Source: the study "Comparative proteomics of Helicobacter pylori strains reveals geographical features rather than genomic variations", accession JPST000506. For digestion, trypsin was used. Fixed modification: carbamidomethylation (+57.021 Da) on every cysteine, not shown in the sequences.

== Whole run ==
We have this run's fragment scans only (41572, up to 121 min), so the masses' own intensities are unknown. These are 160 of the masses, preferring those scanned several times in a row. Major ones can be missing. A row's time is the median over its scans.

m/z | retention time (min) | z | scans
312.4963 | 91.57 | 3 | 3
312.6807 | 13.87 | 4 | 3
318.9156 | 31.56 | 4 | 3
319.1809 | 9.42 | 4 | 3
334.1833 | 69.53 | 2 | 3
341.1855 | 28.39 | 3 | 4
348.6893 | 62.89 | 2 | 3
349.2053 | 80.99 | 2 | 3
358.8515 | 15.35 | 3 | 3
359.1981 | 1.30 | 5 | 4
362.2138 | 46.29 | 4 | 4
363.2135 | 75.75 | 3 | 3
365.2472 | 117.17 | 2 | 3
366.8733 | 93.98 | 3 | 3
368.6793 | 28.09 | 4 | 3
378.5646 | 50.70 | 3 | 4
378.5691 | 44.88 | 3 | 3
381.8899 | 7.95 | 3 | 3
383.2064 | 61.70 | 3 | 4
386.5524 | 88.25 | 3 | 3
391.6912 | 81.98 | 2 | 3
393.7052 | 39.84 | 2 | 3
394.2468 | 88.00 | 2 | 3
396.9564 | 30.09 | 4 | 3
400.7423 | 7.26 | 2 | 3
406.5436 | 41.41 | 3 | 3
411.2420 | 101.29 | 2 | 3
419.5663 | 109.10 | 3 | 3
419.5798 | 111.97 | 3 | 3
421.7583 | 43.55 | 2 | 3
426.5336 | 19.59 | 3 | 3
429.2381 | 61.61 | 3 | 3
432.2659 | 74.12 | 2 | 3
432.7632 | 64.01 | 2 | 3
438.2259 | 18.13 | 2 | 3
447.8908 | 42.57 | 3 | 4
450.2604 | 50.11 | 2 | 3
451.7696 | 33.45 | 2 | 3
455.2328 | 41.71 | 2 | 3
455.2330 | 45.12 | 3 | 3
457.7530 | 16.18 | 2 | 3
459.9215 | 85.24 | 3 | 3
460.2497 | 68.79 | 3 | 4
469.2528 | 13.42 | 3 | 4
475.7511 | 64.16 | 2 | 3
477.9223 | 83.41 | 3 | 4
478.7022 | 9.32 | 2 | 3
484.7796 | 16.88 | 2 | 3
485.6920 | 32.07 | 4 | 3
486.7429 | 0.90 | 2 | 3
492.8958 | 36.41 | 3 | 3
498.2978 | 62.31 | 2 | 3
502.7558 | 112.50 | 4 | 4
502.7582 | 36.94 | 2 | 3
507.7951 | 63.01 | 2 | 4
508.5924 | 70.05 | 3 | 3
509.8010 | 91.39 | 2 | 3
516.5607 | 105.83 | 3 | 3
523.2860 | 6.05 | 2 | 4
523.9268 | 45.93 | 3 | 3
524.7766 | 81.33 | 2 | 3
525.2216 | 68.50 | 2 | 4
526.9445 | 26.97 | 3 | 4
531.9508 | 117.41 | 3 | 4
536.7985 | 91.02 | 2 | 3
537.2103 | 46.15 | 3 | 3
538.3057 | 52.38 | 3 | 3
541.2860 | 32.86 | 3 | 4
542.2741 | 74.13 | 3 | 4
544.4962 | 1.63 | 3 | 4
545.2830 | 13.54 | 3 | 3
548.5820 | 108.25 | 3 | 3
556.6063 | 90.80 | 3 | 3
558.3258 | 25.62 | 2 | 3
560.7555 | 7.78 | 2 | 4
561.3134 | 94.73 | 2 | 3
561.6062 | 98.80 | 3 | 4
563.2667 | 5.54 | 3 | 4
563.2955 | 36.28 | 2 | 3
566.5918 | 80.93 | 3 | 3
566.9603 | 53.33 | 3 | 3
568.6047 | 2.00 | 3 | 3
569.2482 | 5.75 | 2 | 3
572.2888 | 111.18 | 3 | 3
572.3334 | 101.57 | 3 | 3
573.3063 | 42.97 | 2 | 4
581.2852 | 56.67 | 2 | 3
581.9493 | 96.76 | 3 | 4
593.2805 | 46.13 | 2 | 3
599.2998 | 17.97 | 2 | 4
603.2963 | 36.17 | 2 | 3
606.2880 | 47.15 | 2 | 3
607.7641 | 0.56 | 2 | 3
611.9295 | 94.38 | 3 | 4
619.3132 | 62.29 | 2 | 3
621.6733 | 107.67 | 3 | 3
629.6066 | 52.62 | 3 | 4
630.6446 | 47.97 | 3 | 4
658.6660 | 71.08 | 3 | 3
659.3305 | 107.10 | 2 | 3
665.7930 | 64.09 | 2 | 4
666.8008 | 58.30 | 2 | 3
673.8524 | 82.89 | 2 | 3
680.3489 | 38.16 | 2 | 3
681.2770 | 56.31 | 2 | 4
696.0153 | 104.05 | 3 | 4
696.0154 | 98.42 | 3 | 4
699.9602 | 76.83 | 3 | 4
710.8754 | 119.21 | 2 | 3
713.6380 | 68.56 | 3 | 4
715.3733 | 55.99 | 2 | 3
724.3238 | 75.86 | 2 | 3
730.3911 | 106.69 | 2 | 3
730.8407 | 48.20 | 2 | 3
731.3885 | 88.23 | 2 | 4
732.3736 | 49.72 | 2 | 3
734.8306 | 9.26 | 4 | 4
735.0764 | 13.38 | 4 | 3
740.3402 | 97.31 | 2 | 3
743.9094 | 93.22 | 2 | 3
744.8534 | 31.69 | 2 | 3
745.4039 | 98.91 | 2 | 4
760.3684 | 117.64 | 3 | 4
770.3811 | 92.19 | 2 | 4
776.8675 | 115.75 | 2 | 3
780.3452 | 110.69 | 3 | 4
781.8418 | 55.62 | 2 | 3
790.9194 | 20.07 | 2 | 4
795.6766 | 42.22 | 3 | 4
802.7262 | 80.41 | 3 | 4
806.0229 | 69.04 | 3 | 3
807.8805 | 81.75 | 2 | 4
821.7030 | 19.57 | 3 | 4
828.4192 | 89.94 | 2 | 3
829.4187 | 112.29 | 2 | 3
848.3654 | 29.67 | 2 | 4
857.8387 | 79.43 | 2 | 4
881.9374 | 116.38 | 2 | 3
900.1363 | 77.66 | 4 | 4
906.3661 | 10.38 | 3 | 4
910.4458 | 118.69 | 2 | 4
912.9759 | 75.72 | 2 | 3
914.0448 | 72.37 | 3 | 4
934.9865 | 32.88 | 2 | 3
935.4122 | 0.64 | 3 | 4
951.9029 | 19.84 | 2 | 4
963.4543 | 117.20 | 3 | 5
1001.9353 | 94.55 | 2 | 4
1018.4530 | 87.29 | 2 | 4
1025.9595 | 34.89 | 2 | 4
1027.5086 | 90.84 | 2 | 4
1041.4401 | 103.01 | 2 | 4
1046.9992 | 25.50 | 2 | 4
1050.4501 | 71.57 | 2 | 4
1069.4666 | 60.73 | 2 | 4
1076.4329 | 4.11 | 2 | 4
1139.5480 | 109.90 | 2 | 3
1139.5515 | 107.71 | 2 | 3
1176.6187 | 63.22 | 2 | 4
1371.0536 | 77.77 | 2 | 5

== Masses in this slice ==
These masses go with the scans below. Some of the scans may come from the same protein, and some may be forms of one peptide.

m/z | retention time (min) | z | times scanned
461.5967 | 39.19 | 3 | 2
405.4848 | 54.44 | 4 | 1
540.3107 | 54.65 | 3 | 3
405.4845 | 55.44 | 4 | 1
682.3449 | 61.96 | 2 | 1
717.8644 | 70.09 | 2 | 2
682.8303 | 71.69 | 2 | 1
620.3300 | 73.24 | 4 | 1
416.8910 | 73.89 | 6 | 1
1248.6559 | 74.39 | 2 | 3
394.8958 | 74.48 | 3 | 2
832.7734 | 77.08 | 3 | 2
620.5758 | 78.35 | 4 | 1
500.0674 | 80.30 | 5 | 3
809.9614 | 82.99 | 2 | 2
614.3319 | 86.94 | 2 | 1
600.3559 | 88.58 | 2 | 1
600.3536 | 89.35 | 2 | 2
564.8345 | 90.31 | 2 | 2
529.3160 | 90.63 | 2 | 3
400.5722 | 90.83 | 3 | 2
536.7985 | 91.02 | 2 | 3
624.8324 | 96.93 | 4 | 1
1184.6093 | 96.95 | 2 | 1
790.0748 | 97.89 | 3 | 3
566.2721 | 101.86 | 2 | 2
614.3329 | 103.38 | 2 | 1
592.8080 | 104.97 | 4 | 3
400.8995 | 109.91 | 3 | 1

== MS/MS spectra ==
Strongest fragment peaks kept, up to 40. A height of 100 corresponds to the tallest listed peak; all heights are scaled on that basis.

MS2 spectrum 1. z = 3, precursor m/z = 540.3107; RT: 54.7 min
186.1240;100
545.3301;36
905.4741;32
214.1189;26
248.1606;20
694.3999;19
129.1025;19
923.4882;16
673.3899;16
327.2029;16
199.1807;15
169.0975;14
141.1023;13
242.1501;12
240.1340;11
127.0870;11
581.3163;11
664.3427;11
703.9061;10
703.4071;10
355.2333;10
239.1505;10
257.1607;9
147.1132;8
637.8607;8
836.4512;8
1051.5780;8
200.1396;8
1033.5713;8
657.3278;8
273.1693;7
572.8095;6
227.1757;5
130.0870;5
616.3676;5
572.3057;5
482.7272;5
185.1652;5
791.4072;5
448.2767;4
Labelled peaks: 147.1132 y1 +K, 248.1606 y2 +T, 448.2767 y4 +SI, 545.3301 y5 +P, 273.1693 y5(2+), 616.3676 y6 +A, 673.3899 y7 +G, 836.4512 y8 +Y, 923.4882 y9 +S, 1051.5780 y10 +K, 703.4071 y13(2+) +LIQ, 214.1189 b2 +NV, 327.2029 b3 +L, 129.1025 y1-H2O, 130.0870 y1-NH3, 905.4741 y9-H2O, 1033.5713 y10-H2O, 581.3163 y11-H2O(2+), 637.8607 y12-H2O(2+), 694.3999 y13-H2O(2+), 186.1240 a2, 141.1023 int(AP-CO), 169.0975 int(AP), 199.1807 int(LI-CO), 227.1757 int(LI), 242.1501 int(IQ), 257.1607 int(QK), 355.2333 int(LIQ), 703.9061 y13(2+) iso1
Best match: NVLIQKSYGAPSITK - 99%
From: Chaperonin GroEL (groEL, P42383)

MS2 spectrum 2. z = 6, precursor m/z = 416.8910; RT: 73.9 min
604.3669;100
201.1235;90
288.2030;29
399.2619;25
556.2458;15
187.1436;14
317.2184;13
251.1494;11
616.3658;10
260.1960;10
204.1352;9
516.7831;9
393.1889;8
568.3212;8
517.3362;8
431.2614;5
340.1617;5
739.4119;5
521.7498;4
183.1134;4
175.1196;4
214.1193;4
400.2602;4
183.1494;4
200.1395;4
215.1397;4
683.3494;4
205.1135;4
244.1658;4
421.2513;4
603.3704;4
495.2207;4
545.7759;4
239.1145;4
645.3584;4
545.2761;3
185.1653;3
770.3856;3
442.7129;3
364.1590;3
Labelled peaks: 204.1352 y2 +GK, 317.2184 y3 +I, 431.2614 y4 +N, 568.3212 y5 +H, 683.3494 y6 +D, 770.3856 y7 +S, 442.7129 y8(2+) +N, 521.7498 y10(2+) +SA
Best match: KVGGKEEITQVATISANSDHNIGK - 90%
From: Chaperonin GroEL (groEL, P42383)

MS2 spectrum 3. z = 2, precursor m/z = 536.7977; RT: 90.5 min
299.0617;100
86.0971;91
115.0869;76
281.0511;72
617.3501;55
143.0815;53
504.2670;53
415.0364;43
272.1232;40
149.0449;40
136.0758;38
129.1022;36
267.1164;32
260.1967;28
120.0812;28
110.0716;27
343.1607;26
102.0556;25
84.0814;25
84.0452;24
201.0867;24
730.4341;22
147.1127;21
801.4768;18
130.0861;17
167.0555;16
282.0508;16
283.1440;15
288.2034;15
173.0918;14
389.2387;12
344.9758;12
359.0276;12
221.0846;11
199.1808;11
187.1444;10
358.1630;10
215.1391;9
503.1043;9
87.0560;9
Labelled peaks: 147.1127 y1 +K, 260.1967 y2 +L, 389.2387 y3 +E, 504.2670 y4 +N(+0.98), 617.3501 y5 +I, 730.4341 y6 +I, 801.4768 y7 +A, 143.0815 b2 +AA, 272.1232 b3 +E, 343.1607 b4 +A, 129.1022 y1-H2O, 130.0861 y1-NH3, 115.0869 a2, 173.0918 int(AE-CO), 201.0867 int(AE), 358.1630 int(IN(+0.98)E), 84.0452 imm(E-H2O), 84.0814 imm(K-NH3), 86.0971 imm(L/I), 102.0556 imm(E)
Best match: AAEAIIN(+0.98)ELK - 99%
From: Chaperonin GroEL (groEL, P42383)

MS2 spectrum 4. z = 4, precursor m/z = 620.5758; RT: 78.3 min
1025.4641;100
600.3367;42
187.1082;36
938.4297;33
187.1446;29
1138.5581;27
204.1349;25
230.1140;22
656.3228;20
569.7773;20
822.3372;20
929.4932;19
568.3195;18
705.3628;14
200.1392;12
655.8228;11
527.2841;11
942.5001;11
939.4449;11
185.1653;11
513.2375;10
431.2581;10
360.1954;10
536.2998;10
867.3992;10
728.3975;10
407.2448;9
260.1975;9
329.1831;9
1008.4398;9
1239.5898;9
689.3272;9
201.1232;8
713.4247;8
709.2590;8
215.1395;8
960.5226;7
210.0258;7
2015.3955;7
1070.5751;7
Labelled peaks: 204.1349 y2 +GK, 431.2581 y4 +NI, 568.3195 y5 +H, 867.3992 y8 +N(-17.03)SD, 938.4297 y9 +A, 1025.4641 y10 +S, 513.2375 y10(2+), 1138.5581 y11 +I, 569.7773 y11(2+), 1239.5898 y12 +T, 655.8228 y13(2+) +A, 705.3628 y14(2+) +V, 728.3975 b7, 1070.5751 b10 +ITQ, 187.1082 y2-NH3, 1008.4398 y10-NH3, 527.2841 b10-NH3(2+), 187.1446 int(IT-CO), 201.1232 int(IS), 215.1395 int(IT), 230.1140 int(TQ), 329.1831 int(TQV)
Best match: KVGGKEEITQVATISAN(-17.03)SDHNIGK - 35%
From: Chaperonin GroEL (groEL, P42383), if the peptide is right

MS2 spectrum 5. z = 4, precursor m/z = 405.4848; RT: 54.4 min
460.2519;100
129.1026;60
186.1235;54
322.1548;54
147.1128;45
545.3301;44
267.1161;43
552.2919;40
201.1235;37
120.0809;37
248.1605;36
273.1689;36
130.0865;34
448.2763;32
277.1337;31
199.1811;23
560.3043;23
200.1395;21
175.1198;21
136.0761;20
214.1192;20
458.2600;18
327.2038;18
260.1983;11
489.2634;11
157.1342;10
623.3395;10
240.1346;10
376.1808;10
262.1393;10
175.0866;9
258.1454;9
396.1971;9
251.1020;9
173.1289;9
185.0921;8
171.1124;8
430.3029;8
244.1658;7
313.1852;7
The same neutral mass as scan 1, in a different charge state and at about the same time. The peaks in common include that scan's b2, b3, y1, y2, y4, y5 and y5(2+).
Labelled peaks: 147.1128 y1 +K, 248.1605 y2 +T, 448.2763 y4 +SI, 545.3301 y5 +P, 273.1689 y5(2+), 214.1192 b2 +NV, 327.2038 b3 +L, 129.1026 y1-H2O, 130.0865 y1-NH3, 186.1235 a2, 136.0761 imm(Y)
Best match: NVLIQKSYGAPSITK - 90%
From: Chaperonin GroEL (groEL, P42383)

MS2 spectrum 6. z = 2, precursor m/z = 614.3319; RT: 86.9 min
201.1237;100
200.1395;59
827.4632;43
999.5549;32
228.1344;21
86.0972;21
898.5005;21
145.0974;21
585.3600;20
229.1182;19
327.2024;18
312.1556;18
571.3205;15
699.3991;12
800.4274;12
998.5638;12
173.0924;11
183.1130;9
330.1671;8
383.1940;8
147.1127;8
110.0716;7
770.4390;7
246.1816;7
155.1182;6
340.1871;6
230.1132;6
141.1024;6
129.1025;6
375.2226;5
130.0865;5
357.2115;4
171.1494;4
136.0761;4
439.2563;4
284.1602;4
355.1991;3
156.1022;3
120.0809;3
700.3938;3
Labelled peaks: 147.1127 y1 +K, 246.1816 y2 +V, 375.2226 y3 +E, 585.3600 y5 +PI, 699.3991 y6 +N, 770.4390 y7 +A, 827.4632 y8 +G, 898.5005 y9 +A, 999.5549 y10 +T, 229.1182 b2 +N(+0.98)I, 330.1671 b3 +T, 129.1025 y1-H2O, 130.0865 y1-NH3, 357.2115 y3-H2O, 312.1556 b3-H2O, 383.1940 b4-H2O, 201.1237 a2, 145.0974 int(TA-CO), 173.0924 int(TA), 230.1132 int(TAG), 340.1871 int(PIE), 439.2563 int(PIEV), 86.0972 imm(L/I)
Best match: N(+0.98)ITAGANPIEVK - 98%
From: Chaperonin GroEL (groEL, P42383)

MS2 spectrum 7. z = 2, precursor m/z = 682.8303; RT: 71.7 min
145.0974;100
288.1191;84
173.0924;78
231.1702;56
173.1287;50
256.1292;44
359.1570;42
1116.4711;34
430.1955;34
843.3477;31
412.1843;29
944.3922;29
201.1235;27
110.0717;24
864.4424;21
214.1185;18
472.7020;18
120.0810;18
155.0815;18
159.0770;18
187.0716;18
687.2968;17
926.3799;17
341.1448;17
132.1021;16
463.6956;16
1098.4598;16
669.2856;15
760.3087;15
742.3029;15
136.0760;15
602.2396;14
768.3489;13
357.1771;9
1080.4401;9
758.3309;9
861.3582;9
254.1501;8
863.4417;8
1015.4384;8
Labelled peaks: 132.1021 y1 +L, 231.1702 y2 +V, 173.0924 b2 +TA, 288.1191 b3 +D, 359.1570 b4 +A, 430.1955 b5 +A, 602.2396 b7 +GD, 760.3087 b9 +GT, 861.3582 b10 +T, 155.0815 b2-H2O, 341.1448 b4-H2O, 412.1843 b5-H2O, 742.3029 b9-H2O, 843.3477 b10-H2O, 944.3922 b11-H2O, 1015.4384 b12-H2O, 1116.4711 b13-H2O, 145.0974 a2, 159.0770 int(GT), 173.1287 int(TV-CO), 187.0716 int(AD), 201.1235 int(TV)
Best match: TADAAGDGTTTATVL - 99%
From: Chaperonin GroEL (groEL, P42383)

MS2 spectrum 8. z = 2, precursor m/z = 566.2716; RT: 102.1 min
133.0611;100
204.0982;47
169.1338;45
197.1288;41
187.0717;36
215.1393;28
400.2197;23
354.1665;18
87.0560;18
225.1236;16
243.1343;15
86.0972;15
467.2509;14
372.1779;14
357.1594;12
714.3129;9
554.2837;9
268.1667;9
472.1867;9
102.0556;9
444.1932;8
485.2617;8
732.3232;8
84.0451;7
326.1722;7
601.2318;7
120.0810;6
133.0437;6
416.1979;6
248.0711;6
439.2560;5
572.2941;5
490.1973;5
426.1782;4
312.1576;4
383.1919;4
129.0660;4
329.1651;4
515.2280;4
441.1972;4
Labelled peaks: 133.0611 y1 +N, 204.0982 y2 +A, 400.2197 y4 +PV, 243.1343 b2 +EI, 372.1779 b3 +E, 485.2617 b4 +L, 572.2941 b5 +S, 732.3232 b6 +C, 187.0717 y2-NH3, 383.1919 y4-NH3, 225.1236 b2-H2O, 354.1665 b3-H2O, 467.2509 b4-H2O, 554.2837 b5-H2O, 714.3129 b6-H2O, 102.0556 a1, 215.1393 a2, 169.1338 int(PV-CO), 197.1288 int(PV), 248.0711 int(SC), 268.1667 int(PVA), 357.1594 int(CPV), 444.1932 int(SCPV), 490.1973 int(ELSC), 84.0451 imm(E-H2O), 86.0972 imm(L/I), 87.0560 imm(N), 133.0437 imm(C(cam))
Best match: EIELSCPVAN - 99%
From: Chaperonin GroEL (groEL, P42383)

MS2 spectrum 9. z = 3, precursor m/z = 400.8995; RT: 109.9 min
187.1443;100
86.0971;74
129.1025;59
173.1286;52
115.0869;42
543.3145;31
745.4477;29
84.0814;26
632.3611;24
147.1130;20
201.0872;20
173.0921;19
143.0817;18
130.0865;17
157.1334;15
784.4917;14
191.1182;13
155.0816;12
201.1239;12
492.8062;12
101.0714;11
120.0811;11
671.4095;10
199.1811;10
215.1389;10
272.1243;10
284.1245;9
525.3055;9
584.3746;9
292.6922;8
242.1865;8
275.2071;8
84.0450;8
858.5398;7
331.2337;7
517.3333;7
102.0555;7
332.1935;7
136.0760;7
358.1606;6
Compared with scan 3, this peptide measures about 128.10 Da heavier. The peaks in common include scan 3's b2, b3 and y1. Shifted by that mass: scan 3's y3 to 517.3333 (y4 here), y4 to 632.3611 (y5 here), y5 to 745.4477 (y6 here), y6 to 858.5398 (y7 here).
Labelled peaks: 147.1130 y1 +K, 275.2071 y2 +K, 517.3333 y4 +EL, 632.3611 y5 +N(+0.98), 745.4477 y6 +I, 858.5398 y7 +I, 143.0817 b2 +AA, 272.1243 b3 +E, 129.1025 y1-H2O, 130.0865 y1-NH3, 115.0869 a2, 358.1606 int(IN(+0.98)E), 84.0450 imm(E-H2O), 84.0814 imm(K-NH3), 86.0971 imm(L/I), 102.0555 imm(E)
Best match: AAEAIIN(+0.98)ELKK - 99%
From: Chaperonin GroEL (groEL, P42383)

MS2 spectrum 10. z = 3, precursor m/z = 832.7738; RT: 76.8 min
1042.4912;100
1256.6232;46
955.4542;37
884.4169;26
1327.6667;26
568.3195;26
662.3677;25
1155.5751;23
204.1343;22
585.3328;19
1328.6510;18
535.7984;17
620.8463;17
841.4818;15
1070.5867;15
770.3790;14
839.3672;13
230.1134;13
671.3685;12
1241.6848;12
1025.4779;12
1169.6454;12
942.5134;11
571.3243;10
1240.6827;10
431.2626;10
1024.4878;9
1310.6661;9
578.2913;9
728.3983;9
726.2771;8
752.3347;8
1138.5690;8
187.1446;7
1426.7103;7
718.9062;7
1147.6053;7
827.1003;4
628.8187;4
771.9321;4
The same neutral mass as scan 2, at another charge, but 3 min later. The peaks in common include that scan's y2, y4, y5 and y7.
Labelled peaks: 204.1343 y2 +GK, 431.2626 y4 +NI, 568.3195 y5 +H, 770.3790 y7 +SD, 884.4169 y8 +N, 955.4542 y9 +A, 1042.4912 y10 +S, 1155.5751 y11 +I, 578.2913 y11(2+), 1256.6232 y12 +T, 628.8187 y12(2+), 1327.6667 y13 +A, 1426.7103 y14 +V, 728.3983 b7, 841.4818 b8 +I, 942.5134 b9 +T, 1070.5867 b10 +Q, 535.7984 b10(2+), 1169.6454 b11 +V, 585.3328 b11(2+), 1240.6827 b12 +A, 620.8463 b12(2+), 671.3685 b13(2+) +T, 1024.4878 y10-H2O, 1025.4779 y10-NH3, 1138.5690 y11-NH3, 662.3677 b13-H2O(2+), 718.9062 b14-H2O(2+), 827.1003 precursor-NH3(3+), 230.1134 int(TQ), 1241.6848 b12 iso1
Best match: KVGGKEEITQVATISANSDHNIGK - 99%
From: Chaperonin GroEL (groEL, P42383)

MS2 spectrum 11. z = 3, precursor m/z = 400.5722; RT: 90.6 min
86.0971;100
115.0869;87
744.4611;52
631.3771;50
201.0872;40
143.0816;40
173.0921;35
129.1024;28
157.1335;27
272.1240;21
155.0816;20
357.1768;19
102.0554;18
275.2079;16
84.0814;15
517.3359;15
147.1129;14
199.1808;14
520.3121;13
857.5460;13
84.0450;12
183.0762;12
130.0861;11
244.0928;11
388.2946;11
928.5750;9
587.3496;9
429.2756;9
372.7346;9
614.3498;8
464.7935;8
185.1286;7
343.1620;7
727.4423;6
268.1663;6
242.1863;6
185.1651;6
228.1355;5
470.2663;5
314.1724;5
Compared with scan 9, this peptide measures about 0.98 Da lighter. Shared peaks include scan 9's b2, b3, y1, y2 and y4. Moved by the same mass: scan 9's y5 to 631.3771, y6 to 744.4611, y7 to 857.5460.
Labelled peaks: 147.1129 y1 +K, 275.2079 y2 +K, 388.2946 y3 +L, 517.3359 y4 +E, 631.3771 y5 +N, 744.4611 y6 +I, 372.7346 y6(2+), 857.5460 y7 +I, 429.2756 y7(2+), 928.5750 y8 +A, 464.7935 y8(2+), 143.0816 b2 +AA, 272.1240 b3 +E, 343.1620 b4 +A, 129.1024 y1-H2O, 130.0861 y1-NH3, 614.3498 y5-NH3, 727.4423 y6-NH3, 520.3121 y9-H2O(2+), 115.0869 a2, 157.1335 int(AI-CO), 173.0921 int(AE-CO), 183.0762 int(AE-H2O), 185.1286 int(AI), 201.0872 int(AE), 228.1355 int(IN), 242.1863 int(LK), 244.0928 int(NE), 314.1724 int(EAI), 357.1768 int(INE), 84.0450 imm(E-H2O), 84.0814 imm(K-NH3), 86.0971 imm(L/I), 102.0554 imm(E)
Best match: AAEAIINELKK - 99%
From: Chaperonin GroEL (groEL, P42383)

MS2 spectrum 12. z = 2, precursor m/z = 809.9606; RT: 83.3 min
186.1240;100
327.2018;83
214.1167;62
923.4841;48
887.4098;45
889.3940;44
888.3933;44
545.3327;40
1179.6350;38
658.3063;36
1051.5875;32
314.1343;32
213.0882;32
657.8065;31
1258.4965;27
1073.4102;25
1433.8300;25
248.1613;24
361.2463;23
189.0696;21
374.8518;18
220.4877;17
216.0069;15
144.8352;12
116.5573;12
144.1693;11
Same neutral mass as scan 5, at another charge, but 29 min later. The peaks in common include that scan's b2, b3, y2 and y5.
Labelled peaks: 248.1613 y2 +TK, 361.2463 y3 +I, 545.3327 y5 +PS, 923.4841 y9, 1051.5875 y10 +K, 1179.6350 y11 +Q, 214.1167 b2 +NV, 327.2018 b3 +L, 186.1240 a2
Best match: NVLIQKSYGAPSITK - 99%
From: Chaperonin GroEL (groEL, P42383)

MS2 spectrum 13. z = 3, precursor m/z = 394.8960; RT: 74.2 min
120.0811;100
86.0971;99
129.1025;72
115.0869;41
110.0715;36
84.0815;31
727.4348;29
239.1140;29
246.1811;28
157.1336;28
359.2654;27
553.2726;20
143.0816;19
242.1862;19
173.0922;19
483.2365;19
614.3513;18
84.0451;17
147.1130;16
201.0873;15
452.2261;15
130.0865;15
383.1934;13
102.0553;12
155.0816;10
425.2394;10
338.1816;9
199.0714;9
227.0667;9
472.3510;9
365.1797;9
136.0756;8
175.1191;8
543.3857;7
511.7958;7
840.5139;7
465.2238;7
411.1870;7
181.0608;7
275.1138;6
Against scan 11, this peptide measures about 17.03 Da lighter. Recurring here: scan 11's b2 and y1. Moved by the same mass: that scan's y5 to 614.3513, y6 to 727.4348, y7 to 840.5139.
Labelled peaks: 147.1130 y1 +K, 614.3513 y5, 727.4348 y6 +I, 840.5139 y7 +I, 143.0816 b2 +AA, 129.1025 y1-H2O, 130.0865 y1-NH3, 511.7958 y9-H2O(2+), 115.0869 a2, 84.0451 imm(E-H2O), 84.0815 imm(K-NH3), 86.0971 imm(L/I), 102.0553 imm(E)
Best match: AAEAIIN(-17.03)ELKK - 70%
From: Chaperonin GroEL (groEL, P42383), if the peptide is right

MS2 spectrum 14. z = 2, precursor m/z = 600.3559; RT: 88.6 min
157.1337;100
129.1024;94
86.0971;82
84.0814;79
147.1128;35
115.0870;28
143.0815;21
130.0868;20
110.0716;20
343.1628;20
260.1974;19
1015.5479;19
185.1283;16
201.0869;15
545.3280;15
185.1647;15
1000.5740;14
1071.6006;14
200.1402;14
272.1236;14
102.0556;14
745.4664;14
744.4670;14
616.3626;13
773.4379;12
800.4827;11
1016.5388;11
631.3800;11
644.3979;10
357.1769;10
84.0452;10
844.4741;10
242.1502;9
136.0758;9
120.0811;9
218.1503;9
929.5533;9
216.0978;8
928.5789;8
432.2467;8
Labelled peaks: 147.1128 y1 +K, 260.1974 y2 +L, 616.3626 y5 +INE, 800.4827 y7 +AI, 1000.5740 y9 +AE, 1071.6006 y10 +A, 200.1402 b2 +KA, 129.1024 y1-H2O, 130.0868 y1-NH3, 272.1236 int(AAE), 343.1628 int(AAEA), 357.1769 int(INE), 84.0452 imm(E-H2O), 84.0814 imm(K-NH3), 86.0971 imm(L/I), 102.0556 imm(E)
Best match: KAAEAIINELK - 99%
From: Chaperonin GroEL (groEL, P42383)

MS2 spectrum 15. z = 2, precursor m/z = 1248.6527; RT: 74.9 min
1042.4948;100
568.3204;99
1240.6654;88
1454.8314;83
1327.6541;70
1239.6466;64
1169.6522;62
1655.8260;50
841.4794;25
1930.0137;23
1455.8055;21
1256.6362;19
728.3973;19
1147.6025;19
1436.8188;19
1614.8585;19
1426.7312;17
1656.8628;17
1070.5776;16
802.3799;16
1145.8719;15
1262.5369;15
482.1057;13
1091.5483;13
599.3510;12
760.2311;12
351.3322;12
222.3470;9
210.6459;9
The same neutral mass as scan 10, at another charge, but 2 min earlier. The peaks in common include that scan's b10, b11, b12, y5, y10, y12, y13 and y14.
Labelled peaks: 568.3204 y5, 1042.4948 y10, 1256.6362 y12 +TI, 1327.6541 y13 +A, 1426.7312 y14 +V, 1655.8260 y16 +TQ, 599.3510 b6, 728.3973 b7 +E, 841.4794 b8 +I, 1070.5776 b10 +TQ, 1169.6522 b11 +V, 1240.6654 b12 +A, 1454.8314 b14 +TI, 1436.8188 b14-H2O, 1239.6466 precursor-H2O(2+)
Best match: KVGGKEEITQVATISANSDHNIGK - 90%
From: Chaperonin GroEL (groEL, P42383)

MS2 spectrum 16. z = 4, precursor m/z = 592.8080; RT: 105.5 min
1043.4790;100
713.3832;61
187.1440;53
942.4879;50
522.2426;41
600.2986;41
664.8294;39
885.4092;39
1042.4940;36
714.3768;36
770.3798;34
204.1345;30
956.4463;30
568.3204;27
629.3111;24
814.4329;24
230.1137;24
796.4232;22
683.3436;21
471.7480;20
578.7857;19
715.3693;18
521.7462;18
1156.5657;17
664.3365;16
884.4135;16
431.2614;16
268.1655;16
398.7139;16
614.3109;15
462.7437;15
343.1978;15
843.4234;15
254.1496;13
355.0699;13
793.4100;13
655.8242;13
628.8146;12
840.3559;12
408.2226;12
Compared with scan 15, this peptide measures about 128.09 Da lighter. The peaks in common include that scan's y5 and y10. Moved by the same mass: scan 15's b7 to 600.2986 (b6 here), b8 to 713.3832 (b7 here), b10 to 942.4879 (b9 here).
Labelled peaks: 204.1345 y2 +GK, 431.2614 y4 +NI, 568.3204 y5 +H, 683.3436 y6 +D, 770.3798 y7 +S, 1042.4940 y10 +SAN, 521.7462 y10(2+), 628.8146 y12(2+) +TI, 664.3365 y13(2+) +A, 600.2986 b6, 713.3832 b7 +I, 814.4329 b8 +T, 942.4879 b9 +Q, 471.7480 b9(2+), 655.8242 y13-NH3(2+), 796.4232 b8-H2O, 398.7139 b8-H2O(2+), 462.7437 b9-H2O(2+), 230.1137 int(TQ), 343.1978 int(ITQ)
Best match: VGGKEEITQVATISANSDHNIGK - 99%
From: Chaperonin GroEL (groEL, P42383)

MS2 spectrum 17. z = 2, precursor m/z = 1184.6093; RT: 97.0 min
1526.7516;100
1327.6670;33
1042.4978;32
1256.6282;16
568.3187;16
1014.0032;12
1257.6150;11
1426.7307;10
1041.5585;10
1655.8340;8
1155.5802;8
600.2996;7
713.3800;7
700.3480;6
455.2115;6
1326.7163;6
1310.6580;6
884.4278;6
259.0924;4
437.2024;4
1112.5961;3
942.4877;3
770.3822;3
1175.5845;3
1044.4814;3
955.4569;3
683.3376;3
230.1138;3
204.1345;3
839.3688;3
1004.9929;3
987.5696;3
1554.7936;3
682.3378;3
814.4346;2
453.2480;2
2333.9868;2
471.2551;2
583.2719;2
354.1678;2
Same neutral mass as scan 16, at another charge, but 9 min earlier. The peaks in common include that scan's b7, b8, b9, y2, y5, y6, y7 and y10.
Labelled peaks: 204.1345 y2 +GK, 568.3187 y5 +HNI, 683.3376 y6 +D, 770.3822 y7 +S, 884.4278 y8 +N, 955.4569 y9 +A, 1042.4978 y10 +S, 1155.5802 y11 +I, 1256.6282 y12 +T, 1327.6670 y13 +A, 1426.7307 y14 +V, 1554.7936 y15 +Q, 1655.8340 y16 +T, 1014.0032 y19(2+) +EEI, 471.2551 b5, 600.2996 b6 +E, 713.3800 b7 +I, 814.4346 b8 +T, 942.4877 b9 +Q, 1041.5585 b10 +V, 1112.5961 b11 +A, 1326.7163 b13 +TI, 1310.6580 y13-NH3, 1004.9929 y19-H2O(2+), 453.2480 b5-H2O, 583.2719 b6-NH3, 1175.5845 precursor-H2O(2+), 230.1138 int(TQ), 259.0924 int(EE)
Best match: VGGKEEITQVATISANSDHNIGK - 99%
From: Chaperonin GroEL (groEL, P42383)

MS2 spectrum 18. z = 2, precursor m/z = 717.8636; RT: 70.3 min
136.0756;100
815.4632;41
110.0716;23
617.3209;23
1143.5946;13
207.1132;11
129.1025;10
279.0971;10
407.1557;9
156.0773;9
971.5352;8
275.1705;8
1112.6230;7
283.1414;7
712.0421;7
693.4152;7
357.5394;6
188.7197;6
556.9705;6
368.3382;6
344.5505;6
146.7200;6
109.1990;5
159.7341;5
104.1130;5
Labelled peaks: 275.1705 y2 +QK, 617.3209 y5 +NEV, 815.4632 y7 +VV, 971.5352 y9 +GV, 1143.5946 y11 +DG, 407.1557 b4, 129.1025 y1-H2O, 279.0971 int(YD), 136.0756 imm(Y)
Best match: AGYDGGVVVNEVQK - 90%
From: a variant or close relative of Chaperonin GroEL (groEL, P42383)

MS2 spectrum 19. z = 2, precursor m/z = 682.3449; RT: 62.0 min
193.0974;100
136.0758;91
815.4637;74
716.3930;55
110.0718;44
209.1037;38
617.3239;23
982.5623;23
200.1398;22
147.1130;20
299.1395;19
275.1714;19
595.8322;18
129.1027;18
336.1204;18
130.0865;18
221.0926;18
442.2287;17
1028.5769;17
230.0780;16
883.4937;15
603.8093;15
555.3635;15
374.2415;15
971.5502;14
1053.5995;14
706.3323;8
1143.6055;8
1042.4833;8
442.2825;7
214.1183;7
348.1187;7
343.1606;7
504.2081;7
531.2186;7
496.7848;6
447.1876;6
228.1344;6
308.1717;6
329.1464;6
Relative to scan 18, this peptide measures about 71.04 Da lighter. Recurring here: scan 18's y2, y5, y7, y9 and y11. Moved by the same mass: scan 18's b4 to 336.1204 (b3 here).
Labelled peaks: 147.1130 y1 +K, 275.1714 y2 +Q, 374.2415 y3 +V, 617.3239 y5 +NE, 716.3930 y6 +V, 815.4637 y7 +V, 971.5502 y9 +GV, 1028.5769 y10 +G, 1143.6055 y11 +D, 221.0926 b2 +GY, 336.1204 b3 +D, 129.1027 y1-H2O, 130.0865 y1-NH3, 531.2186 b6-H2O, 193.0974 a2, 200.1398 int(VQ-CO), 214.1183 int(VN), 228.1344 int(VQ), 230.0780 int(DGG), 329.1464 int(DGGV), 343.1606 int(VNE), 442.2287 int(VVNE), 136.0758 imm(Y)
Best match: GYDGGVVVNEVQK - 99%
From: a variant or close relative of Chaperonin GroEL (groEL, P42383)

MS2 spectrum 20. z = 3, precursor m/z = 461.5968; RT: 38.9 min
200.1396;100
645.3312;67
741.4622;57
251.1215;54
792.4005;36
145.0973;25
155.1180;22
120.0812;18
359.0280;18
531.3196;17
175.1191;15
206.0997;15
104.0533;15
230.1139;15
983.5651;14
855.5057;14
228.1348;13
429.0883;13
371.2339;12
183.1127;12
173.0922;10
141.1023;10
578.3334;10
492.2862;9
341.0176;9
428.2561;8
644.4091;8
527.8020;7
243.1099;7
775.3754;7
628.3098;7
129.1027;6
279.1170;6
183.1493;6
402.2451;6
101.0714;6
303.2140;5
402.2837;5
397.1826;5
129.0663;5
Labelled peaks: 175.1191 y1 +R, 303.2140 y2 +K, 402.2837 y3 +V, 531.3196 y4 +E, 644.4091 y5 +I, 741.4622 y6 +P, 371.2339 y6(2+), 855.5057 y7 +N, 428.2561 y7(2+), 983.5651 y9 +GA, 492.2862 y9(2+), 527.8020 y10(2+) +A, 578.3334 y11(2+) +T, 228.1348 b2 +NI, 200.1396 a2, 101.0714 int(AG-CO), 129.0663 int(AG), 145.0973 int(TA-CO), 173.0922 int(TA), 230.1139 int(TAG), 243.1099 int(GAN)
Best match: NITAGANPIEVKR - 99%
From: Chaperonin GroEL (groEL, P42383)

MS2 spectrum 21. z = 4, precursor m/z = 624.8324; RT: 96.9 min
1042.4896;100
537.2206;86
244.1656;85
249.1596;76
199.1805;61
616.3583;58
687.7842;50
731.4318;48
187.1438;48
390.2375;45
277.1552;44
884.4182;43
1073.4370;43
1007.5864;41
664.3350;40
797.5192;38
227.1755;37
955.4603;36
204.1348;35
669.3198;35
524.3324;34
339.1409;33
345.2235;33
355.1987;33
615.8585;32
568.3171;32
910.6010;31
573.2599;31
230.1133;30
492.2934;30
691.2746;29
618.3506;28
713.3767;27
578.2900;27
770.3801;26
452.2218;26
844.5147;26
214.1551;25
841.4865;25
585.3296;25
The same neutral mass as scan 10, at another charge, but 20 min later. Recurring here: that scan's b11(2+), y2, y5, y7, y8, y9, y10 and y11(2+).
Labelled peaks: 204.1348 y2 +GK, 568.3171 y5 +HNI, 770.3801 y7 +SD, 884.4182 y8 +N, 955.4603 y9 +A, 1042.4896 y10 +S, 578.2900 y11(2+) +I, 664.3350 y13(2+) +AT, 841.4865 b8, 585.3296 b11(2+) +TQV
Best match: KVGGKEEITQVATISANSDHNIGK - 90%
From: Chaperonin GroEL (groEL, P42383)

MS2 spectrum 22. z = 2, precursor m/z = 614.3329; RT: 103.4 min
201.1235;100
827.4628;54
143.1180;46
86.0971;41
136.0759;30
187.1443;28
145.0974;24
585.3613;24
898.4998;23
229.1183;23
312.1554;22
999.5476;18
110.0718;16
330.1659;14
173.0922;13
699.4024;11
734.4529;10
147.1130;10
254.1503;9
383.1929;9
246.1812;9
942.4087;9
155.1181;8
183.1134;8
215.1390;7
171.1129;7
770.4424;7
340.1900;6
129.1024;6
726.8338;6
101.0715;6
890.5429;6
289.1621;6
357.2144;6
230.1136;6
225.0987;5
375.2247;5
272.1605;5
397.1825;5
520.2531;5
Same precursor as scan 6, but 16 min later. The peaks in common include that scan's y2, y3, y5, y6, y7, y8, y9 and y10.
Labelled peaks: 147.1130 y1 +K, 246.1812 y2 +V, 375.2247 y3 +E, 585.3613 y5 +PI, 699.4024 y6 +N, 770.4424 y7 +A, 827.4628 y8 +G, 898.4998 y9 +A, 999.5476 y10 +T, 229.1183 b2 +N(+0.98)I, 330.1659 b3 +T, 129.1024 y1-H2O, 357.2144 y3-H2O, 312.1554 b3-H2O, 383.1929 b4-H2O, 201.1235 a2, 145.0974 int(TA-CO), 173.0922 int(TA), 187.1443 int(IT-CO), 215.1390 int(IT), 230.1136 int(TAG), 86.0971 imm(L/I)
Best match: N(+0.98)ITAGANPIEVK - 98%
From: Chaperonin GroEL (groEL, P42383)

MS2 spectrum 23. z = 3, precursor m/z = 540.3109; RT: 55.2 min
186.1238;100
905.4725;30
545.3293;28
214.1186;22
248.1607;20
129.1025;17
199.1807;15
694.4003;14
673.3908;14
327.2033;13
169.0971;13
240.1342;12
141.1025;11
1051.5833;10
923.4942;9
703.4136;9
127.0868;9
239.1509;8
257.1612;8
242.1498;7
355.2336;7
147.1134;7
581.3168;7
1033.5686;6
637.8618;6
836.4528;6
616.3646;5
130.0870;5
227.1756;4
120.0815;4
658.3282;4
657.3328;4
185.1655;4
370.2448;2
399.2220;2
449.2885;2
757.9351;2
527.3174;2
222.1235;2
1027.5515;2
The same precursor as scan 1. Shared peaks include scan 1's y2, y5, y6, y7, y8, y9, y10 and y13(2+).
Labelled peaks: 147.1134 y1 +K, 248.1607 y2 +T, 545.3293 y5 +PSI, 616.3646 y6 +A, 673.3908 y7 +G, 836.4528 y8 +Y, 923.4942 y9 +S, 1051.5833 y10 +K, 703.4136 y13(2+) +LIQ, 214.1186 b2 +NV, 327.2033 b3 +L, 129.1025 y1-H2O, 130.0870 y1-NH3, 527.3174 y5-H2O, 905.4725 y9-H2O, 1033.5686 y10-H2O, 581.3168 y11-H2O(2+), 637.8618 y12-H2O(2+), 694.4003 y13-H2O(2+), 186.1238 a2, 141.1025 int(AP-CO), 169.0971 int(AP), 199.1807 int(LI-CO), 227.1756 int(LI), 242.1498 int(IQ), 257.1612 int(QK), 355.2336 int(LIQ), 370.2448 int(IQK), 399.2220 int(PSIT)
Best match: NVLIQKSYGAPSITK - 99%
From: Chaperonin GroEL (groEL, P42383)

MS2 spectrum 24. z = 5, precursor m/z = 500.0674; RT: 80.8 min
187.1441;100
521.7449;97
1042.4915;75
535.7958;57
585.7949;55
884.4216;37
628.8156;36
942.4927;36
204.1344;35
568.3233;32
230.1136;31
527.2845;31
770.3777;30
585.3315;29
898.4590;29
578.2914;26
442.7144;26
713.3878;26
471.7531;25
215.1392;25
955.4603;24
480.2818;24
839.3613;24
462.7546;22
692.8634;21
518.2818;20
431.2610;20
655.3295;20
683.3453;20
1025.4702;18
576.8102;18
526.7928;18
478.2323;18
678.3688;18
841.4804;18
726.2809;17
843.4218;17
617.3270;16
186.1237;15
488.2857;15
Same neutral mass as scan 21, at another charge, but 16 min earlier. The peaks in common include that scan's b11(2+), y2, y5, y7, y8, y9, y10 and y11(2+).
Labelled peaks: 204.1344 y2 +GK, 431.2610 y4 +NI, 568.3233 y5 +H, 683.3453 y6 +D, 770.3777 y7 +S, 884.4216 y8 +N, 442.7144 y8(2+), 955.4603 y9 +A, 478.2323 y9(2+), 1042.4915 y10 +S, 521.7449 y10(2+), 578.2914 y11(2+) +I, 628.8156 y12(2+) +T, 841.4804 b8, 535.7958 b10(2+) +TQ, 585.3315 b11(2+) +V, 186.1237 y2-H2O, 1025.4702 y10-NH3, 655.3295 y13-H2O(2+), 526.7928 b10-H2O(2+), 527.2845 b10-NH3(2+), 187.1441 int(IT-CO), 215.1392 int(IT), 230.1136 int(TQ)
Best match: KVGGKEEITQVATISANSDHNIGK - 99%
From: Chaperonin GroEL (groEL, P42383)

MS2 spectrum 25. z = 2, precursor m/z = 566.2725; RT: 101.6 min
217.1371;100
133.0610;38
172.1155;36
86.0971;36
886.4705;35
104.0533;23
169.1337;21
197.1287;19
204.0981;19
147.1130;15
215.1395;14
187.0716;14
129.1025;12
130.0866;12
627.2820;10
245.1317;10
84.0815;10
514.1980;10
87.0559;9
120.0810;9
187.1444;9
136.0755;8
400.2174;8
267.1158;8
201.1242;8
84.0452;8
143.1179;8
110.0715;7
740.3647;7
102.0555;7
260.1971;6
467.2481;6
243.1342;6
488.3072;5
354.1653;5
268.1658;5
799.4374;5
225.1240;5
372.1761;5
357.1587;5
The same precursor as scan 8. Shared peaks include that scan's b2, b3, y1, y2 and y4.
Labelled peaks: 133.0610 y1 +N, 204.0981 y2 +A, 400.2174 y4 +PV, 243.1342 b2 +EI, 372.1761 b3 +E, 187.0716 y2-NH3, 225.1240 b2-H2O, 354.1653 b3-H2O, 467.2481 b4-H2O, 102.0555 a1, 215.1395 a2, 268.1658 int(PVA), 357.1587 int(CPV), 84.0452 imm(E-H2O), 86.0971 imm(L/I), 87.0559 imm(N)
Best match: EIELSCPVAN - 99%
From: Chaperonin GroEL (groEL, P42383)

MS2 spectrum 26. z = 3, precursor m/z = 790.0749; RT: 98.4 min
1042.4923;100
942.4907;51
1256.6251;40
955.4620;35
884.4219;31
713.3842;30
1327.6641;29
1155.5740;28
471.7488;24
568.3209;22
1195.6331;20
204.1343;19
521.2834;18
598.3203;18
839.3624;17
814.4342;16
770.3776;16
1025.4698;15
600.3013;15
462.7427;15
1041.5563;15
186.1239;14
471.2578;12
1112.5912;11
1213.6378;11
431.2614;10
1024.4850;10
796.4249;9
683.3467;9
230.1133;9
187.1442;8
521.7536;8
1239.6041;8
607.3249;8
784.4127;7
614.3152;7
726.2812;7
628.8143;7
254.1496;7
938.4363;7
The same neutral mass as scan 16, at another charge, but 7 min earlier. The peaks in common include scan 16's y2, y4, y5, y6, y7, y10, y10(2+) and y12(2+).
Labelled peaks: 204.1343 y2 +GK, 431.2614 y4 +NI, 568.3209 y5 +H, 683.3467 y6 +D, 770.3776 y7 +S, 884.4219 y8 +N, 955.4620 y9 +A, 1042.4923 y10 +S, 521.7536 y10(2+), 1155.5740 y11 +I, 1256.6251 y12 +T, 628.8143 y12(2+), 1327.6641 y13 +A, 471.2578 b5, 600.3013 b6 +E, 713.3842 b7 +I, 814.4342 b8 +T, 942.4907 b9 +Q, 471.7488 b9(2+), 1041.5563 b10 +V, 521.2834 b10(2+), 1112.5912 b11 +A, 1213.6378 b12 +T, 607.3249 b12(2+), 938.4363 y9-NH3, 1024.4850 y10-H2O, 1025.4698 y10-NH3, 1239.6041 y12-NH3, 796.4249 b8-H2O, 462.7427 b9-H2O(2+), 1195.6331 b12-H2O, 598.3203 b12-H2O(2+), 186.1239 a3, 230.1133 int(TQ)
Best match: VGGKEEITQVATISANSDHNIGK - 99%
From: Chaperonin GroEL (groEL, P42383)

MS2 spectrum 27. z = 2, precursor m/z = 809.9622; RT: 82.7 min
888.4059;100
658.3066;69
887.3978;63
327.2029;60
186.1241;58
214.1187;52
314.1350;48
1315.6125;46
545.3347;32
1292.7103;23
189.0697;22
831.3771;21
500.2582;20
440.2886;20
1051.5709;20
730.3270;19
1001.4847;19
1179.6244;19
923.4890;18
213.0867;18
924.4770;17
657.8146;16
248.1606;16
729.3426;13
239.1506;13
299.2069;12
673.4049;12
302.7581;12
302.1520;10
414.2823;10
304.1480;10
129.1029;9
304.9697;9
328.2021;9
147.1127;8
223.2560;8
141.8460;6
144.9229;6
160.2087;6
The same neutral mass as scan 5, at another charge, but 28 min later. Shared peaks include scan 5's b2, b3, y1, y2 and y5.
Labelled peaks: 147.1127 y1 +K, 248.1606 y2 +T, 545.3347 y5 +PSI, 923.4890 y9, 1051.5709 y10 +K, 1179.6244 y11 +Q, 1292.7103 y12 +I, 214.1187 b2 +NV, 327.2029 b3 +L, 440.2886 b4 +I, 129.1029 y1-H2O, 186.1241 a2, 299.2069 a3
Best match: NVLIQKSYGAPSITK - 99%
From: Chaperonin GroEL (groEL, P42383)

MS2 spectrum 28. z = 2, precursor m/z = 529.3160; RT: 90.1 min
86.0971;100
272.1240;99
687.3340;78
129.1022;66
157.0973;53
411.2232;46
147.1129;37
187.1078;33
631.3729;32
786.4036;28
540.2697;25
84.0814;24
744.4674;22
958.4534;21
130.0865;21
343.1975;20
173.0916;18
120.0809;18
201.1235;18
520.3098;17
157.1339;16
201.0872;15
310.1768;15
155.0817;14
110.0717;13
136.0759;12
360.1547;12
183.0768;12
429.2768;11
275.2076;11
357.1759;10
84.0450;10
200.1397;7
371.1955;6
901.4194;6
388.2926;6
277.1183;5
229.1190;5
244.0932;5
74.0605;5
Relative to scan 11, this peptide measures about 142.08 Da lighter. Recurring here: that scan's y1, y2, y3, y5, y6 and y7(2+). Moved by the same mass: scan 11's b4 to 201.0872 (b2 here).
Labelled peaks: 147.1129 y1 +K, 275.2076 y2 +K, 388.2926 y3 +L, 631.3729 y5 +NE, 744.4674 y6 +I, 429.2768 y7(2+) +I, 201.0872 b2 +EA, 129.1022 y1-H2O, 130.0865 y1-NH3, 183.0768 b2-H2O, 173.0916 a2, 520.3098 precursor-H2O(2+), 357.1759 int(INE), 84.0450 imm(E-H2O), 84.0814 imm(K-NH3), 86.0971 imm(L/I)
Best match: EAIINELKK - 99%
From: Chaperonin GroEL (groEL, P42383)

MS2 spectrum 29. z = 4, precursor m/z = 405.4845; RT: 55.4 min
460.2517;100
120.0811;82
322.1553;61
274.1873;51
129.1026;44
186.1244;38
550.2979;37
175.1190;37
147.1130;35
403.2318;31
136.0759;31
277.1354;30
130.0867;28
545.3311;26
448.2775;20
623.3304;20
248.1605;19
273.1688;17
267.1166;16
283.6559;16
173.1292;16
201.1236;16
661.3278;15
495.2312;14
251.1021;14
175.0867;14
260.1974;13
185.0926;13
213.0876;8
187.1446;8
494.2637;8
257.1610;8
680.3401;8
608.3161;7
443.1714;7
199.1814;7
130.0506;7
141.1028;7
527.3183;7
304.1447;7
The same neutral mass as scan 27, at another charge, but 27 min earlier. The peaks in common include that scan's y1, y2 and y5.
Labelled peaks: 147.1130 y1 +K, 248.1605 y2 +T, 448.2775 y4 +SI, 545.3311 y5 +P, 273.1688 y5(2+), 129.1026 y1-H2O, 130.0867 y1-NH3, 527.3183 y5-H2O, 186.1244 a2, 136.0759 imm(Y)
Best match: NVLIQKSYGAPSITK - 90%
From: Chaperonin GroEL (groEL, P42383)

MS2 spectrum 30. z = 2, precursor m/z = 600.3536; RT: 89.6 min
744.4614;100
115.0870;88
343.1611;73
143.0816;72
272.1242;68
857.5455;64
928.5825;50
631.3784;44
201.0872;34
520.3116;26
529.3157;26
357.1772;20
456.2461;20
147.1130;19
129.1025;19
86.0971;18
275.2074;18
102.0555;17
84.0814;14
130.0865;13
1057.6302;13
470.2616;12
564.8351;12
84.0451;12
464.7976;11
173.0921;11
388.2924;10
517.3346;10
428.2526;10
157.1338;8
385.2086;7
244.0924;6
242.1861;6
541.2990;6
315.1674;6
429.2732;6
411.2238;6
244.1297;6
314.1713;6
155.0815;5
Same neutral mass as scan 11, at another charge. The peaks in common include scan 11's y3, y4, y5, y6, y7, y7(2+), y8 and y8(2+).
Labelled peaks: 147.1130 y1 +K, 275.2074 y2 +K, 388.2924 y3 +L, 517.3346 y4 +E, 631.3784 y5 +N, 744.4614 y6 +I, 857.5455 y7 +I, 429.2732 y7(2+), 928.5825 y8 +A, 464.7976 y8(2+), 1057.6302 y9 +E, 529.3157 y9(2+), 564.8351 y10(2+) +A, 143.0816 b2 +AA, 272.1242 b3 +E, 343.1611 b4 +A, 456.2461 b5 +I, 129.1025 y1-H2O, 130.0865 y1-NH3, 520.3116 y9-H2O(2+), 115.0870 a2, 244.1297 a3, 315.1674 a4, 428.2526 a5, 173.0921 int(AE-CO), 201.0872 int(AE), 242.1861 int(LK), 244.0924 int(NE), 314.1713 int(EAI), 357.1772 int(INE), 385.2086 int(AEAI), 470.2616 int(IINE), 84.0451 imm(E-H2O), 84.0814 imm(K-NH3), 86.0971 imm(L/I), 102.0555 imm(E)
Best match: AAEAIINELKK - 99%
From: Chaperonin GroEL (groEL, P42383)

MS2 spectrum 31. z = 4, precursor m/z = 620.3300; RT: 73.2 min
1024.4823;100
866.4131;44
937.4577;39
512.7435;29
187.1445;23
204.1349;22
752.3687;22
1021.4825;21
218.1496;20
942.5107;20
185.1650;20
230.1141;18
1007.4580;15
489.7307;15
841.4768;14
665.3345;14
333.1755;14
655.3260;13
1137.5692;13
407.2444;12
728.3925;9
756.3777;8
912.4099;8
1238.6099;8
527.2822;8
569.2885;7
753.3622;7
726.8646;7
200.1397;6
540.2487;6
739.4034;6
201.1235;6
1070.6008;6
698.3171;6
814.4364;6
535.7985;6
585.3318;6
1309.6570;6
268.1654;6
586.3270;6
Against scan 15, this peptide measures about 18.00 Da lighter. Shared peaks include scan 15's b7, b8 and b10. Moved by the same mass: scan 15's y10 to 1024.4823, y12 to 1238.6099, y13 to 1309.6570.
Labelled peaks: 204.1349 y2 +GK, 665.3345 y6, 333.1755 y6(2+), 752.3687 y7 +S, 866.4131 y8 +N, 937.4577 y9 +A, 1024.4823 y10 +S, 512.7435 y10(2+), 1137.5692 y11 +I, 569.2885 y11(2+), 1238.6099 y12 +T, 1309.6570 y13 +A, 655.3260 y13(2+), 728.3925 b7, 841.4768 b8 +I, 942.5107 b9 +T, 1070.6008 b10 +Q, 535.7985 b10(2+), 585.3318 b11(2+) +V, 1007.4580 y10-NH3, 268.1654 b3-NH3, 527.2822 b10-NH3(2+), 201.1235 int(IS), 230.1141 int(TQ)
Best match: KVGGKEEITQVATISANSD(-18.01)HNIGK - 80%
From: Chaperonin GroEL (groEL, P42383), if the peptide is right

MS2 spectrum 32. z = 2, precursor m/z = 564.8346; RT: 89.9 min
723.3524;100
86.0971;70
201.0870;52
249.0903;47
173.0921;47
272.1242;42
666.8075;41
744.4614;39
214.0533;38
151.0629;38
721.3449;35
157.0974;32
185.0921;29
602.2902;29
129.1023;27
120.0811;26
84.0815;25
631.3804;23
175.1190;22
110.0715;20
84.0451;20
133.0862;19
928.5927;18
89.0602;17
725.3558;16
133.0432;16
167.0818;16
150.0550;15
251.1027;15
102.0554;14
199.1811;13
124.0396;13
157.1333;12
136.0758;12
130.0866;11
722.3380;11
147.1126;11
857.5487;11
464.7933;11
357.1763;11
Compared with scan 28, this peptide measures about 71.04 Da heavier. Shared peaks include that scan's y1, y5 and y6. Shifted by that mass, divided by the ion's charge: scan 28's b2 to 272.1242 (b3 here), y7(2+) to 464.7933 (y8(2+) here).
Labelled peaks: 147.1126 y1 +K, 631.3804 y5, 744.4614 y6 +I, 857.5487 y7 +I, 928.5927 y8 +A, 464.7933 y8(2+), 201.0870 b2 +AE, 272.1242 b3 +A, 129.1023 y1-H2O, 130.0866 y1-NH3, 173.0921 a2, 357.1763 int(INE), 84.0451 imm(E-H2O), 84.0815 imm(K-NH3), 86.0971 imm(L/I), 102.0554 imm(E)
Best match: AEAIINELKK - 99%
From: Chaperonin GroEL (groEL, P42383)

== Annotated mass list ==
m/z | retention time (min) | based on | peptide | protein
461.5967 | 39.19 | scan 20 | NITAGANPIEVKR | groEL
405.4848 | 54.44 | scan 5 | NVLIQKSYGAPSITK | groEL
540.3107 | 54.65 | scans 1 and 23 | NVLIQKSYGAPSITK | groEL
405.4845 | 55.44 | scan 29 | NVLIQKSYGAPSITK | groEL
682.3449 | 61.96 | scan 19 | GYDGGVVVNEVQK | a variant or close relative of groEL
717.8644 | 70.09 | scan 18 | AGYDGGVVVNEVQK | a variant or close relative of groEL
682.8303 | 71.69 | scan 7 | TADAAGDGTTTATVL | groEL
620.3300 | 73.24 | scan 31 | KVGGKEEITQVATISANSD(-18.01)HNIGK (uncertain) | groEL, if the peptide is right
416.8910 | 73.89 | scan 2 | KVGGKEEITQVATISANSDHNIGK | groEL
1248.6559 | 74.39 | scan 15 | KVGGKEEITQVATISANSDHNIGK | groEL
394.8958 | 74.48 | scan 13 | AAEAIIN(-17.03)ELKK (uncertain) | groEL, if the peptide is right
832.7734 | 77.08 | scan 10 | KVGGKEEITQVATISANSDHNIGK | groEL
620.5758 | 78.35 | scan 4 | KVGGKEEITQVATISAN(-17.03)SDHNIGK (only a guess) | groEL, if the peptide is right
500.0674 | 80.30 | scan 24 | KVGGKEEITQVATISANSDHNIGK | groEL
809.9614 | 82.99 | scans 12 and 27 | NVLIQKSYGAPSITK | groEL
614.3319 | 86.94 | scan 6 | N(+0.98)ITAGANPIEVK | groEL
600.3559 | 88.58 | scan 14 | KAAEAIINELK | groEL
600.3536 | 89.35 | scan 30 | AAEAIINELKK | groEL
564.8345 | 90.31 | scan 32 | AEAIINELKK | groEL
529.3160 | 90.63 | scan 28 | EAIINELKK | groEL
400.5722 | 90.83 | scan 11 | AAEAIINELKK | groEL
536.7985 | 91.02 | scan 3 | AAEAIIN(+0.98)ELK | groEL
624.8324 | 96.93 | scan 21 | KVGGKEEITQVATISANSDHNIGK | groEL
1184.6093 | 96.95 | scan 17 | VGGKEEITQVATISANSDHNIGK | groEL
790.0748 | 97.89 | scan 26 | VGGKEEITQVATISANSDHNIGK | groEL
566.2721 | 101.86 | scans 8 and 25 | EIELSCPVAN | groEL
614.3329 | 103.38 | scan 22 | N(+0.98)ITAGANPIEVK | groEL
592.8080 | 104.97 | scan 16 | VGGKEEITQVATISANSDHNIGK | groEL
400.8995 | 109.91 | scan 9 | AAEAIIN(+0.98)ELKK | groEL

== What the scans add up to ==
- Scans 1, 2, 3, 5, 6, 7, 8, 9, 10, 11, 12, 14, 15, 16, 17, 18, 19, 20, 21, 22, 23, 24, 25, 26, 27, 28, 29, 30 and 32: 14 peptides of Chaperonin GroEL (groEL, P42383) or of its close relatives. Scans 4, 13 and 31 may belong here too.